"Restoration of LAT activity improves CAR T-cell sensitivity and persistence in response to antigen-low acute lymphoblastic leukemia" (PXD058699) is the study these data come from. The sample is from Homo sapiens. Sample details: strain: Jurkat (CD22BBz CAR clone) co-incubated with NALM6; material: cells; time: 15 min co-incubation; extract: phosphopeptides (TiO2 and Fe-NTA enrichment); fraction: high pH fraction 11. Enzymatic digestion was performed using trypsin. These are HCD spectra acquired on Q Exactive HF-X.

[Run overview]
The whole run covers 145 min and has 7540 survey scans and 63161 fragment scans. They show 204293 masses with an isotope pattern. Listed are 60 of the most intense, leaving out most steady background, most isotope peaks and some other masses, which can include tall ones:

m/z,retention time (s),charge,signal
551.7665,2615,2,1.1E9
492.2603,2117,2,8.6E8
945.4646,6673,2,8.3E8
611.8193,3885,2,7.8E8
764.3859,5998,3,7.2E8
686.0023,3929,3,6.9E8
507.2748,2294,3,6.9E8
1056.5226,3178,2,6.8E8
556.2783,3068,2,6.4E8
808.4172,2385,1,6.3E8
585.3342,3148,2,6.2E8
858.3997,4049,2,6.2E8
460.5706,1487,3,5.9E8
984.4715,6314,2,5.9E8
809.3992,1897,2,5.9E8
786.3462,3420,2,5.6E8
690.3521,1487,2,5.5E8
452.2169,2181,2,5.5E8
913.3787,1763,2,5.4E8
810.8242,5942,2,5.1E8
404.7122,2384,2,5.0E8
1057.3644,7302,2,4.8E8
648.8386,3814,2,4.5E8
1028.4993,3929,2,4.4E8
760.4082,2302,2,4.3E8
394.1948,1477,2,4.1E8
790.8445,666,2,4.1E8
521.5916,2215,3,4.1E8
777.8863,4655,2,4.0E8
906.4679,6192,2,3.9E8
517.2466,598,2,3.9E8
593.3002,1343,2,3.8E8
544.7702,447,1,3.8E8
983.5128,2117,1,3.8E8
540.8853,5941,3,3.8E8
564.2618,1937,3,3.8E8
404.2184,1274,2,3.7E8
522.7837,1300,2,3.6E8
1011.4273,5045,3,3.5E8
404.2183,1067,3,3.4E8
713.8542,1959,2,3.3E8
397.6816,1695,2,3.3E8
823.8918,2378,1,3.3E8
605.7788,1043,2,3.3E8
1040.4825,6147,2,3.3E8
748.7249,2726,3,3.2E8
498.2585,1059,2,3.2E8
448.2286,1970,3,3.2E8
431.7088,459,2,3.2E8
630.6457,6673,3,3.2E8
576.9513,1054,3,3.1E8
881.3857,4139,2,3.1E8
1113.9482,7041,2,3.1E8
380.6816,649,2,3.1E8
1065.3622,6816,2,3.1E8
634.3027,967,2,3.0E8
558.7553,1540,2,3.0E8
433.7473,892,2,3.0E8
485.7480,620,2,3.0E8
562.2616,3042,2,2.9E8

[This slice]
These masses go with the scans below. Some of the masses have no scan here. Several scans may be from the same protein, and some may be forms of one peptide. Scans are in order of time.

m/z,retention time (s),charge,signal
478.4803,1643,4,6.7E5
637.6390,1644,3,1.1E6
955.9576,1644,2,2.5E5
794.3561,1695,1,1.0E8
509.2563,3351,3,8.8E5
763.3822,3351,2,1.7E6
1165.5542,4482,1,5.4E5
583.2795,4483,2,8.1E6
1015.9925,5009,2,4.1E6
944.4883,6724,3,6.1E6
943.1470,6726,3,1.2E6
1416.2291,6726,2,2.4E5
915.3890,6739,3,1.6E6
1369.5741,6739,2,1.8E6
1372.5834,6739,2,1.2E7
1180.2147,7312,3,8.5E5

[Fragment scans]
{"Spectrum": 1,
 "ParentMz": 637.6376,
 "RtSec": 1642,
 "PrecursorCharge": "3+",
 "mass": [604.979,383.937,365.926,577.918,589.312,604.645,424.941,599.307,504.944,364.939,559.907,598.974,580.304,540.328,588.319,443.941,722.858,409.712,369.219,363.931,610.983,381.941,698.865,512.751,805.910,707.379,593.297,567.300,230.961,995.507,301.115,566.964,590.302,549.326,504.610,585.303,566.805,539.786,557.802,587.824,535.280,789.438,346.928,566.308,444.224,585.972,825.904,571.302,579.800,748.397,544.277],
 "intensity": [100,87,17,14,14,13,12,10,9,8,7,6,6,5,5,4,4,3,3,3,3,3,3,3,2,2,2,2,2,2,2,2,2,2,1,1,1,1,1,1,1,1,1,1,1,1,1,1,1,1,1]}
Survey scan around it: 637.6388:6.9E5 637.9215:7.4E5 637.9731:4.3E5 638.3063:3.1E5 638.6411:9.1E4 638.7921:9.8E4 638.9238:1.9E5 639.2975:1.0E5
Proposed peptide: GGADVNIR[Label:13C(6)]HS[Phospho]GR[Label:13C(6)]DDTSR[Label:13C(6)]
Match confidence: 0.90
Source protein: U1 small nuclear ribonucleoprotein 70 kDa (SNRNP70, P08621)
Assignments: 301.115 b4, 369.219 y3, 409.712 y7++, 444.224 y8-H3PO4++, 512.751 y9-H3PO4++, 604.979 p-H3PO4+++, 707.379 y12-H3PO4++, 722.858 b14-H3PO4++, 789.438 b8, 995.507 b10-H3PO4

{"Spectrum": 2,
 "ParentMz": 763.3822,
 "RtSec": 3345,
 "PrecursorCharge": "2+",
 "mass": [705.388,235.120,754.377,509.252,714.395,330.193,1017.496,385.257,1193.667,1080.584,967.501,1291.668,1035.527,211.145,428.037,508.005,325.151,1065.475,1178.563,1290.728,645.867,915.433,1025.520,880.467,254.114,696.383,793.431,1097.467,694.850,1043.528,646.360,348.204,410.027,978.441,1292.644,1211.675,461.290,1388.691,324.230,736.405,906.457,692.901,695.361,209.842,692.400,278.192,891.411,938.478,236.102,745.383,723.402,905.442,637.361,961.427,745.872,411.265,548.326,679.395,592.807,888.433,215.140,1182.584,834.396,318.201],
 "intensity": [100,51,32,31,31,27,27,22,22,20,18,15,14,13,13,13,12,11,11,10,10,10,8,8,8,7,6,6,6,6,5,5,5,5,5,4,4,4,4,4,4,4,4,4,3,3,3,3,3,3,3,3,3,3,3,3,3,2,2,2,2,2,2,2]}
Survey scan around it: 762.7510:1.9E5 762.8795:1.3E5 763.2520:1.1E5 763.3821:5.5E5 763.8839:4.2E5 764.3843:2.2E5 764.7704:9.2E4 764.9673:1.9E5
Proposed peptide: HPLLSSGGPQS[Phospho]PLR
Match confidence: 0.99
Source protein: Calmodulin-regulated spectrin-associated protein 3 (CAMSAP3, Q9P1Y5)
Assignments: 211.145 internal PL, 235.120 b2, 324.230 internal PLL, 330.193 b3-H2O, 348.204 b3, 385.257 y3, 461.290 b4, 548.326 b5, 645.867 y13-H3PO4++, 679.395 y6-H3PO4, 694.850 y13++, 714.395 p-H3PO4++, 736.405 y7-H3PO4, 754.377 p-H2O++, 793.431 y8-H3PO4, 834.396 y7, 880.467 y9-H3PO4, 891.411 y8, 961.427 y9-NH3, 967.501 y10-H3PO4, 978.441 y9, 1043.528 b11-H3PO4, 1065.475 y10, 1080.584 y11-H3PO4, 1178.563 y11, 1193.667 y12-H3PO4, 1290.728 y13-H3PO4, 1388.691 y13

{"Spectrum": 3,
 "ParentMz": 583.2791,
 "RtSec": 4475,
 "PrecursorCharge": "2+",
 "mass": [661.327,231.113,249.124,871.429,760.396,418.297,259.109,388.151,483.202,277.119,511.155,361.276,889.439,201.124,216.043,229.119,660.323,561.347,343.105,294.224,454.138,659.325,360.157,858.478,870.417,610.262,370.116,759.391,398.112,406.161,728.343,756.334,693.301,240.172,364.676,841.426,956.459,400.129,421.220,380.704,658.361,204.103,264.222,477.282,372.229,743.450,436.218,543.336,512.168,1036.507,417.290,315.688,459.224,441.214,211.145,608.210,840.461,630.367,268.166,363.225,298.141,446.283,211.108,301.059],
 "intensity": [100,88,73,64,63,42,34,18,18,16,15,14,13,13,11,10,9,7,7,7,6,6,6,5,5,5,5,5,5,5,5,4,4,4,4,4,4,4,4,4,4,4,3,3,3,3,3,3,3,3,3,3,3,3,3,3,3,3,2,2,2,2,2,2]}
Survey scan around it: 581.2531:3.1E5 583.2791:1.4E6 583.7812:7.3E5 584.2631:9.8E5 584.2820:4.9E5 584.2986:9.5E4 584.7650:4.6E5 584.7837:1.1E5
Proposed peptide: EFEVY[Phospho]GPIK[Label:2H(4)]
Match confidence: 0.99
Source protein: U1 small nuclear ribonucleoprotein 70 kDa (SNRNP70, P08621)
Assignments: 201.124 internal EV-CO, 211.108 internal EV-H2O, 211.145 internal PI, 216.043 Y(ph) immonium, 229.119 internal EV, 249.124 a2, 259.109 b2-H2O, 264.222 y2, 268.166 internal GPI, 277.119 b2, 301.059 internal Y[Phospho]G, 343.105 internal VY[Phospho], 361.276 y3, 380.704 y6++, 388.151 b3-H2O, 398.112 internal Y[Phospho]GP, 400.129 internal VY[Phospho]G, 406.161 b3, 418.297 y4, 436.218 y7-H2O++, 661.327 y5, 760.396 y6, 871.429 y7-H2O, 889.439 y7, 1036.507 y8

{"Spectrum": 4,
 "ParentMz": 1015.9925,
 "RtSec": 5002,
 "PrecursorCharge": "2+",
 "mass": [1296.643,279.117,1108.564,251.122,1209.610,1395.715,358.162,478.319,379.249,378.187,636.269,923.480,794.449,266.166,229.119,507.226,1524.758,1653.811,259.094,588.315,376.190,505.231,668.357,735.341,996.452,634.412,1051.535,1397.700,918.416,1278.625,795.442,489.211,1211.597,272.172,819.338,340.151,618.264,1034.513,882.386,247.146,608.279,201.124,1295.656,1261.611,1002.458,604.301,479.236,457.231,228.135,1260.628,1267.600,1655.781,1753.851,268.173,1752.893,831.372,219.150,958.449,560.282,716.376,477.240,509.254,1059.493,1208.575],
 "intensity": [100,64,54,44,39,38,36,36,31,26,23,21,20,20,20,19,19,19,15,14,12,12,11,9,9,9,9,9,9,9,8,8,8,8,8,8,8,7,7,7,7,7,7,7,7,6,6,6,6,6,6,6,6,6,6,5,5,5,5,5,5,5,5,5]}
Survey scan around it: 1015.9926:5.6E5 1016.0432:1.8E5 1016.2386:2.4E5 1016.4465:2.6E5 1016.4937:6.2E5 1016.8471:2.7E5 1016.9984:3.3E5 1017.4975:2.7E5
Proposed peptide: MFVEEVSTGQEC[Carbamidomethyl]GVVLDK[Label:2H(4)]
Match confidence: 0.99
Source protein: Alanine--tRNA ligase, cytoplasmic (AARS1, P49588)
Assignments: 201.124 internal VE-CO, 219.150 internal FV-CO, 229.119 internal VE, 247.146 internal FV, 251.122 a2, 259.094 internal EE, 266.166 y2, 279.117 b2, 340.151 internal VEE-H2O, 358.162 internal VEE, 376.190 internal FVE, 378.187 b3, 379.249 y3, 457.231 internal VEEV, 478.319 y4, 479.236 a4, 489.211 b4-H2O, 505.231 internal FVEE, 507.226 b4, 608.279 a5, 618.264 b5-H2O, 634.412 y6, 636.269 b5, 735.341 b6, 794.449 y7, 923.480 y8, 1034.513 y9-NH3, 1051.535 y9, 1108.564 y10, 1209.610 y11, 1278.625 y12-H2O, 1296.643 y12, 1395.715 y13, 1524.758 y14, 1653.811 y15

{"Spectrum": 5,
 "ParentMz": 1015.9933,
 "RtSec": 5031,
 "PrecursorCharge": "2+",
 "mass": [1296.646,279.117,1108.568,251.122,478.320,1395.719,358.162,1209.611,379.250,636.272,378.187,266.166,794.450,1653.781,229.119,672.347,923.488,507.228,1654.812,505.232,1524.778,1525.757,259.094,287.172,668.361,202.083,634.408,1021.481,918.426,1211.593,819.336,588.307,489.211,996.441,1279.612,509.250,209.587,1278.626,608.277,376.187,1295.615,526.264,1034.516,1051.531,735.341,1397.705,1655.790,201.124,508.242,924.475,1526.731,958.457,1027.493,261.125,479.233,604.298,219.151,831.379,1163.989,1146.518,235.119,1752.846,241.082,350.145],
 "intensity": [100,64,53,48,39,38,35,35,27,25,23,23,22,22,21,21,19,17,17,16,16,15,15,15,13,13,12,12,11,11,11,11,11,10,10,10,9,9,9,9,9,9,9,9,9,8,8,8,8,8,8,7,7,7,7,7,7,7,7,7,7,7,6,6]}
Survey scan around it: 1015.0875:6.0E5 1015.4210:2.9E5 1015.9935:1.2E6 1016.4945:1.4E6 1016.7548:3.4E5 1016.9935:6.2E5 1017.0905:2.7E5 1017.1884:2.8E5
Same precursor as scan 4 and at about the same time. The peaks in common include scan 4's y8, y9, y10, y11, y12, y13, y14 and y15.
Proposed peptide: MFVEEVSTGQEC[Carbamidomethyl]GVVLDK[Label:2H(4)]
Match confidence: 0.99
Source protein: Alanine--tRNA ligase, cytoplasmic (AARS1, P49588)
Assignments: 201.124 internal VE-CO, 229.119 internal VE, 241.082 internal EE-H2O, 251.122 a2, 259.094 internal EE, 266.166 y2, 279.117 b2, 358.162 internal VEE, 376.187 internal FVE, 378.187 b3, 379.250 y3, 478.320 y4, 479.233 a4, 489.211 b4-H2O, 505.232 internal FVEE, 507.228 b4, 608.277 a5, 634.408 y6, 636.272 b5, 735.341 b6, 794.450 y7, 923.488 y8, 1034.516 y9-NH3, 1051.531 y9, 1108.568 y10, 1209.611 y11, 1278.626 y12-H2O, 1279.612 y12-NH3, 1296.646 y12, 1395.719 y13, 1524.778 y14, 1653.781 y15, 1752.846 y16

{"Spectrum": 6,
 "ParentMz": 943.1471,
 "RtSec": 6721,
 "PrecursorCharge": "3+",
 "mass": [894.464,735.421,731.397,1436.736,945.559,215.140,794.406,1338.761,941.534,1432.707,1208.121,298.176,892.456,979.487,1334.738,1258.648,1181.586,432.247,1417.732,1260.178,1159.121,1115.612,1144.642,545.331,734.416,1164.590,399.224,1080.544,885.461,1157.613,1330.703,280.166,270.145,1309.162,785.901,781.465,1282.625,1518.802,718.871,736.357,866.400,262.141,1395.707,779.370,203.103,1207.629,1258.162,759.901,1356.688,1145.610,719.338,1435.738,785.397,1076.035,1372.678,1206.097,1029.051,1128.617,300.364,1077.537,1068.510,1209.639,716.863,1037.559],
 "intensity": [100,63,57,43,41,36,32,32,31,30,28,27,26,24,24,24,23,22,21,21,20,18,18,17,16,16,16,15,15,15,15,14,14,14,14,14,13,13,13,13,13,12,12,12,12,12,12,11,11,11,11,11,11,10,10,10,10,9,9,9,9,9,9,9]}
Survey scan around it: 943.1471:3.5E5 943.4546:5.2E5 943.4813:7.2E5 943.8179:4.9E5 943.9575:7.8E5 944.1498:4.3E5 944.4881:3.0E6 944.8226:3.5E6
Proposed peptide: LTTTSGVQDELHLPLNS[Phospho]PLPGSELTK
Match confidence: 0.90
Source protein: Integrator complex subunit 6 (INTS6, Q9UL03)
Assignments: 215.140 b2, 298.176 b3-H2O, 399.224 b4-H2O, 716.863 y13++, 731.397 y7, 941.534 y9, 1076.035 y19-NH3++, 1206.097 y22++, 1207.629 y23-H3PO4++, 1208.121 y23-H3PO4++ isotope, 1258.162 y24-H3PO4++, 1282.625 b12, 1334.738 y13-H3PO4, 1395.707 b13, 1432.707 y13

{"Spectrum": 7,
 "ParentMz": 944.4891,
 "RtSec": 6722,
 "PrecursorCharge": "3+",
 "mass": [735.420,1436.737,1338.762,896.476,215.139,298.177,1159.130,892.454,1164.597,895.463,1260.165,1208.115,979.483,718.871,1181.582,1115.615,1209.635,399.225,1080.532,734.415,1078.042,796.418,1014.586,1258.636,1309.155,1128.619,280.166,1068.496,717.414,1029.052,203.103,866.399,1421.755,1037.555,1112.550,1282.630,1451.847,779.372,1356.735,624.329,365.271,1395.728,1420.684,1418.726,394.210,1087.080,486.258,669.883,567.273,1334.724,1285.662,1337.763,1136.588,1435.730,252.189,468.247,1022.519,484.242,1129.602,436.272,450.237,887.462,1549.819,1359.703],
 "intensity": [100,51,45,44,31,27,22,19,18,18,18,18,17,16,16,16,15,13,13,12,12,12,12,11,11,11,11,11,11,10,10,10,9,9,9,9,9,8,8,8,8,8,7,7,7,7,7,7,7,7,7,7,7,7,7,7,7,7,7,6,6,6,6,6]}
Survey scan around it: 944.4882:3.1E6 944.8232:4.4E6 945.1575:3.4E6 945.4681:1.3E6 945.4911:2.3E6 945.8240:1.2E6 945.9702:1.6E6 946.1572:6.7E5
Compared with scan 6, this peptide measures about 4.03 Da heavier. The peaks in common include scan 6's b2, b12 and b13. Moved by the same mass, divided by the ion's charge: scan 6's y7 to 735.420, y13 to 1436.737, y13++ to 718.871, y22++ to 1208.115.
Proposed peptide: LTTTSGVQDELHLPLNS[Phospho]PLPGSELTK[Label:2H(4)]
Match confidence: 0.99
Source protein: Integrator complex subunit 6 (INTS6, Q9UL03)
Assignments: 203.103 internal TT, 215.139 b2, 252.189 y2, 298.177 b3-H2O, 365.271 y3, 399.225 b4-H2O, 484.242 internal PGSEL, 486.258 b5-H2O, 669.883 y13-H3PO4++, 717.414 y7-H2O, 718.871 y13++, 735.420 y7, 1014.586 y10-H3PO4, 1022.519 y18++, 1037.555 y19-H3PO4++, 1078.042 y19-NH3++, 1112.550 y10, 1115.615 y21-H3PO4++, 1128.619 y11-H3PO4, 1159.130 y22-H3PO4++, 1164.597 y21++, 1208.115 y22++, 1209.635 y23-H3PO4++, 1258.636 y23++, 1260.165 y24-H3PO4++, 1282.630 b12, 1309.155 y24++, 1338.762 y13-H3PO4, 1395.728 b13, 1418.726 y13-H2O, 1436.737 y13, 1451.847 y14-H3PO4, 1549.819 y14

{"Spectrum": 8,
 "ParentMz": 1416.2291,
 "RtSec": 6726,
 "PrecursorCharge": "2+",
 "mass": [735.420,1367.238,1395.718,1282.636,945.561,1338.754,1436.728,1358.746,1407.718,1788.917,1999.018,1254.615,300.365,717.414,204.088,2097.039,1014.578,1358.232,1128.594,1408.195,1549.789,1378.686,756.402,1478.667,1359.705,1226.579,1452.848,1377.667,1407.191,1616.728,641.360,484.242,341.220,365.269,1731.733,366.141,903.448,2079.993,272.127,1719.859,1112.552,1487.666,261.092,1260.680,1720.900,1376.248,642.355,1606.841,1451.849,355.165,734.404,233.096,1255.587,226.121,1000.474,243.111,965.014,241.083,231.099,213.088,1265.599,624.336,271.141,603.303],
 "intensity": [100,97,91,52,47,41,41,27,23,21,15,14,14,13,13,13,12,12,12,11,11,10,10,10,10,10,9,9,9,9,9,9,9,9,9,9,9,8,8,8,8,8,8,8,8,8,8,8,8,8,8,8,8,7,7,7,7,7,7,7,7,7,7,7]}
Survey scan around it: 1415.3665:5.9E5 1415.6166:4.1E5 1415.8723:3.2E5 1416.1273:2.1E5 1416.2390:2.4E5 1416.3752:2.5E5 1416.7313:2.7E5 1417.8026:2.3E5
The same neutral mass as scan 7, at another charge and at about the same time. Recurring here: scan 7's b12, b13, y3, y7, y10, y13 and y14.
Proposed peptide: LTTTSGVQDELHLPLNS[Phospho]PLPGSELTK[Label:2H(4)]
Match confidence: 0.90
Source protein: Integrator complex subunit 6 (INTS6, Q9UL03)
Assignments: 365.269 y3, 484.242 internal PGSEL, 642.355 b7-H2O, 717.414 y7-H2O, 735.420 y7, 903.448 b9, 945.561 y9, 965.014 y17++, 1014.578 y10-H3PO4, 1112.552 y10, 1226.579 y11, 1265.599 b12-NH3, 1282.636 b12, 1338.754 y13-H3PO4, 1359.705 y25++, 1367.238 p-H3PO4++, 1378.686 b13-NH3, 1395.718 b13, 1407.191 p-H2O++, 1407.718 p-NH3++, 1436.728 y13, 1451.849 y14-H3PO4, 1452.848 y14-H3PO4 isotope, 1549.789 y14, 1719.859 b16, 1788.917 b17-H3PO4, 1999.018 b19-H3PO4, 2079.993 b19-NH3, 2097.039 b19

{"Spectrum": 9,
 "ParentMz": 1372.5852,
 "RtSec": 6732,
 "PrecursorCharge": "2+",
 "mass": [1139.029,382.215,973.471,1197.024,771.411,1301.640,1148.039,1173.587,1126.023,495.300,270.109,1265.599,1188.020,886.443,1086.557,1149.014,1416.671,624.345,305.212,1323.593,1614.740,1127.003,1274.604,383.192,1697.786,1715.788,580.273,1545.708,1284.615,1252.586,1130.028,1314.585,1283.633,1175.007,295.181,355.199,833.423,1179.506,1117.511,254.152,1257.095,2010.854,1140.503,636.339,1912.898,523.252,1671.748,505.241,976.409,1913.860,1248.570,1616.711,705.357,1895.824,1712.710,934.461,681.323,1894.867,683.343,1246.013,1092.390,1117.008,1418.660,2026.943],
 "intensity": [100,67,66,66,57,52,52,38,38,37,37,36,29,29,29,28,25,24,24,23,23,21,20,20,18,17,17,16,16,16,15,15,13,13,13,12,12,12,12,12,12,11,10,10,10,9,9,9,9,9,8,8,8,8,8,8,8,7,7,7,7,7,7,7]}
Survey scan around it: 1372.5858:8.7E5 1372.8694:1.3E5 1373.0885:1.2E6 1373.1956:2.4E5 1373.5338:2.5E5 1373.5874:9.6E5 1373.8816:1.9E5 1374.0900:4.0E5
Proposed peptide: GPVPGDLS[Phospho]QTS[Phospho]EDQSLSDFEISNR[Label:13C(6)]
Match confidence: 0.98
Source protein: Sorting nexin-29 (SNX29, Q8TEQ0)
Assignments: 254.152 b3, 270.109 internal PGD, 295.181 y2, 382.215 y3, 383.192 internal PGDL, 495.300 y4, 505.241 b6-H2O, 523.252 b6, 624.345 y5, 636.339 b7, 705.357 b8-H3PO4, 771.411 y6, 833.423 b9-H3PO4, 886.443 y7, 934.461 b10-H3PO4, 973.471 y8, 1086.557 y9, 1173.587 y10, 1197.024 y21-H3PO4++, 1246.013 y21++, 1283.633 y11-H2O, 1284.615 y11-NH3, 1301.640 y11, 1323.593 p-H3PO4++, 1416.671 y12, 1545.708 y13, 1614.740 y14-H3PO4, 1712.710 y14, 1715.788 y15-H3PO4, 2010.854 y17-H3PO4

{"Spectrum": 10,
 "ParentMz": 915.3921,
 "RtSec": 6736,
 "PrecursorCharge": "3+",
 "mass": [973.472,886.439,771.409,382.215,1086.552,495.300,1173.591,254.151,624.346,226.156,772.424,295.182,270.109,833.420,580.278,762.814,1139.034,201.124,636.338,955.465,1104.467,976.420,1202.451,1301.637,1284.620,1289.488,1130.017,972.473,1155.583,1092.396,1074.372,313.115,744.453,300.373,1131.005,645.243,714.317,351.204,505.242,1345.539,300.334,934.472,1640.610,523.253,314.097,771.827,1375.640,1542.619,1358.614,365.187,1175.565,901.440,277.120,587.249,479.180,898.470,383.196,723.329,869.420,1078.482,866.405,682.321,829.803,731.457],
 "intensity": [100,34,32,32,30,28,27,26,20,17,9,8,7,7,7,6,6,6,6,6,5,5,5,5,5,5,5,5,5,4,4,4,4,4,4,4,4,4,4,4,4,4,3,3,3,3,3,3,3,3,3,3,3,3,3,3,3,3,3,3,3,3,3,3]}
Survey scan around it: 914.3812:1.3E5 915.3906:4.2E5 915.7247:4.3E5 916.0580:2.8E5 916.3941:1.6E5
Same neutral mass as scan 9, in a different charge state and at about the same time. The peaks in common include scan 9's y4, y5, y6, y7, y8, y9, y10 and y11.
Proposed peptide: GPVPGDLS[Phospho]QTS[Phospho]EDQSLSDFEISNR[Label:13C(6)]
Match confidence: 0.80
Alternatives: GPVPGDLSQT[Phospho]S[Phospho]EDQSLSDFEISNR[Label:13C(6)] - 0.10; GPVPGDLS[Phospho]QT[Phospho]SEDQSLSDFEISNR[Label:13C(6)] - 0.05
Too few site-determining ions to place the modification firmly.
Source protein: Sorting nexin-29 (SNX29, Q8TEQ0)
Assignments for the first candidate: 201.124 internal SL, 226.156 a3, 254.151 b3, 270.109 internal PGD, 277.120 internal FE, 295.182 y2, 351.204 b4, 365.187 y3-NH3, 382.215 y3, 383.196 internal PGDL, 479.180 internal SDFE, 495.300 y4, 505.242 b6-H2O, 523.253 b6, 624.346 y5, 636.338 b7, 771.409 y6, 833.420 b9-H3PO4, 869.420 y7-NH3, 886.439 y7, 934.472 b10-H3PO4, 955.465 y8-H2O, 973.472 y8, 1086.552 y9, 1155.583 y10-H2O, 1173.591 y10, 1284.620 y11-NH3, 1301.637 y11, 1345.539 b13-H3PO4

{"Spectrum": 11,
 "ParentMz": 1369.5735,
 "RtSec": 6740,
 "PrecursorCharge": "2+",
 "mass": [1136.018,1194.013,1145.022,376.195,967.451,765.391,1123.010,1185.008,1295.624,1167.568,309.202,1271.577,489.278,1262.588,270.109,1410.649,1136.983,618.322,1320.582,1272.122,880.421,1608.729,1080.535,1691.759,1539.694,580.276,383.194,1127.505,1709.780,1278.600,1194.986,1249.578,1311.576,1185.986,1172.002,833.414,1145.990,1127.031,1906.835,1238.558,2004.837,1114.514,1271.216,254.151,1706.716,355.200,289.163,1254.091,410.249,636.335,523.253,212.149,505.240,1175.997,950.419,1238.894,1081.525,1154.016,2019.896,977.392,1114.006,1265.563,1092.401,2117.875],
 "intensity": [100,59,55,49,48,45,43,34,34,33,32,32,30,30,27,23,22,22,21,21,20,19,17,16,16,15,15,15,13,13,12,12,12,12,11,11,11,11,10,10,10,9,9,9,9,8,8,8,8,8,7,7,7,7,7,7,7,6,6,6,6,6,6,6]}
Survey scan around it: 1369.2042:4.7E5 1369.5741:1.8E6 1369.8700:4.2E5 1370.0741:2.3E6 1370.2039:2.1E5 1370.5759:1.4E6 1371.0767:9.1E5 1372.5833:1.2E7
Against scan 9, this peptide measures about 6.02 Da lighter. Recurring here: scan 9's b3, b6 and b7. Moved by the same mass: that scan's y2 to 289.163, y3 to 376.195, y4 to 489.278, y5 to 618.322, y6 to 765.391.
Proposed peptide: GPVPGDLS[Phospho]QTS[Phospho]EDQSLSDFEISNR
Match confidence: 0.95
Source protein: Sorting nexin-29 (SNX29, Q8TEQ0)
Assignments: 254.151 b3, 270.109 internal PGD, 289.163 y2, 376.195 y3, 383.194 internal PGDL, 489.278 y4, 505.240 b6-H2O, 523.253 b6, 618.322 y5, 636.335 b7, 765.391 y6, 833.414 b9-H3PO4, 880.421 y7, 950.419 y8-NH3, 967.451 y8, 1080.535 y9, 1167.568 y10, 1194.013 y21-H3PO4++, 1278.600 y11-NH3, 1295.624 y11, 1320.582 p-H3PO4++, 1410.649 y12, 1539.694 y13, 1608.729 y14-H3PO4, 1709.780 y15-H3PO4, 2004.837 y17-H3PO4

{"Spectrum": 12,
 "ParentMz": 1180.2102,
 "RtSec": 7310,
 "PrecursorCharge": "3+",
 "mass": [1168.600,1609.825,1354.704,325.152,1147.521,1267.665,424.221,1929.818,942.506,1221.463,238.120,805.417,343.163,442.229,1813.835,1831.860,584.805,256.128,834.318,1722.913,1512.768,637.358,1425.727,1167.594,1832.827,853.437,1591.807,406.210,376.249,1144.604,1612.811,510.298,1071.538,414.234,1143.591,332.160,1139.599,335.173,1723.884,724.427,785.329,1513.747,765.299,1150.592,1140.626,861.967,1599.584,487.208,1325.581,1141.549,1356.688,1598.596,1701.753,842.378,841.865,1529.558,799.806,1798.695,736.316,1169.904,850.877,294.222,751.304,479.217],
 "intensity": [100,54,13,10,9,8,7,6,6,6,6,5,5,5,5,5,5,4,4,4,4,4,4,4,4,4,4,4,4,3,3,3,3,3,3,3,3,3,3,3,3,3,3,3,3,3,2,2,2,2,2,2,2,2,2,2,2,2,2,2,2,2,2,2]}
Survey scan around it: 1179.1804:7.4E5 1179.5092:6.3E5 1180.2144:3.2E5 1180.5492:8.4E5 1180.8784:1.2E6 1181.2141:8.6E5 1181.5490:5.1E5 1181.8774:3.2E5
Proposed peptide: YSVEASS[Phospho]PGHGS[Phospho]PLSSLLPSASVPESMTISELR[Label:13C(6)]
Match confidence: 0.55
Alternatives: YSVEAS[Phospho]SPGHGS[Phospho]PLSSLLPSASVPESMTISELR[Label:13C(6)] - 0.20; YSVEAS[Phospho]S[Phospho]PGHGSPLSSLLPSASVPESMTISELR[Label:13C(6)] - 0.10
Too few site-determining ions to place the modification firmly.
Source protein: Sorting nexin-29 (SNX29, Q8TEQ0)
Assignments for the first candidate: 238.120 internal PSA-H2O, 256.128 internal PSA, 294.222 y2, 332.160 b3-H2O, 343.163 internal PSAS, 442.229 internal PSASV, 479.217 b4, 510.298 y4, 584.805 y10++, 724.427 y6, 765.299 b14++, 799.806 b15-H2O++, 805.417 y15++, 853.437 y16-NH3++, 861.967 y16++, 942.506 y8, 1071.538 y9, 1150.592 y10-H2O, 1168.600 y10, 1221.463 b12-H3PO4, 1267.665 y11, 1354.704 y12, 1425.727 y13, 1512.768 y14, 1529.558 b14, 1591.807 y15-H2O, 1598.596 b15-H2O, 1609.825 y15, 1722.913 y16, 1798.695 b17-H2O, 1831.860 b18-H3PO4, 1929.818 b18

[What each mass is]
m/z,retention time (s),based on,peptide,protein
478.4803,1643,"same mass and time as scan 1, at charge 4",GGADVNIR[Label:13C(6)]HS[Phospho]GR[Label:13C(6)]DDTSR[Label:13C(6)],SNRNP70
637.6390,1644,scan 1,GGADVNIR[Label:13C(6)]HS[Phospho]GR[Label:13C(6)]DDTSR[Label:13C(6)],SNRNP70
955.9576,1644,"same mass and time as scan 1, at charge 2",GGADVNIR[Label:13C(6)]HS[Phospho]GR[Label:13C(6)]DDTSR[Label:13C(6)],SNRNP70
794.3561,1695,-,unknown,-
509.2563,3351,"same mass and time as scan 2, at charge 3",HPLLSSGGPQS[Phospho]PLR,CAMSAP3
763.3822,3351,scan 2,HPLLSSGGPQS[Phospho]PLR,CAMSAP3
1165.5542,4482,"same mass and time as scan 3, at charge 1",EFEVY[Phospho]GPIK[Label:2H(4)],SNRNP70
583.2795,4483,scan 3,EFEVY[Phospho]GPIK[Label:2H(4)],SNRNP70
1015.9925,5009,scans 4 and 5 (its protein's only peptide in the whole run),MFVEEVSTGQEC[Carbamidomethyl]GVVLDK[Label:2H(4)],AARS1 (rests on one peptide)
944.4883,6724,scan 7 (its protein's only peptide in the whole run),LTTTSGVQDELHLPLNS[Phospho]PLPGSELTK[Label:2H(4)],INTS6 (rests on one peptide)
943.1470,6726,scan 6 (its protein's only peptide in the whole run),LTTTSGVQDELHLPLNS[Phospho]PLPGSELTK,INTS6 (rests on one peptide)
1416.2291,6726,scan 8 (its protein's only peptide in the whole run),LTTTSGVQDELHLPLNS[Phospho]PLPGSELTK[Label:2H(4)],INTS6 (rests on one peptide)
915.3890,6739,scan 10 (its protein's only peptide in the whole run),GPVPGDLS[Phospho]QTS[Phospho]EDQSLSDFEISNR[Label:13C(6)] (site uncertain),SNX29 (rests on one peptide)
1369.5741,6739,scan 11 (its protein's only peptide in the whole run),GPVPGDLS[Phospho]QTS[Phospho]EDQSLSDFEISNR,SNX29 (rests on one peptide)
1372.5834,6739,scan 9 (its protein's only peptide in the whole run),GPVPGDLS[Phospho]QTS[Phospho]EDQSLSDFEISNR[Label:13C(6)],SNX29 (rests on one peptide)
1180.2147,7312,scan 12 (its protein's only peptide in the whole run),YSVEASS[Phospho]PGHGS[Phospho]PLSSLLPSASVPESMTISELR[Label:13C(6)] (site uncertain),SNX29 (rests on one peptide)

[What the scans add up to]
- Scans 1 and 3: 2 peptides of U1 small nuclear ribonucleoprotein 70 kDa (SNRNP70, P08621). These scans cover residues 122-130 and 202-218 of its 437 residues.
- Scans 9, 10, 11 and 12: 2 peptides of Sorting nexin-29 (SNX29, Q8TEQ0). These scans cover residues 439-471 and 632-655 of its 813 residues.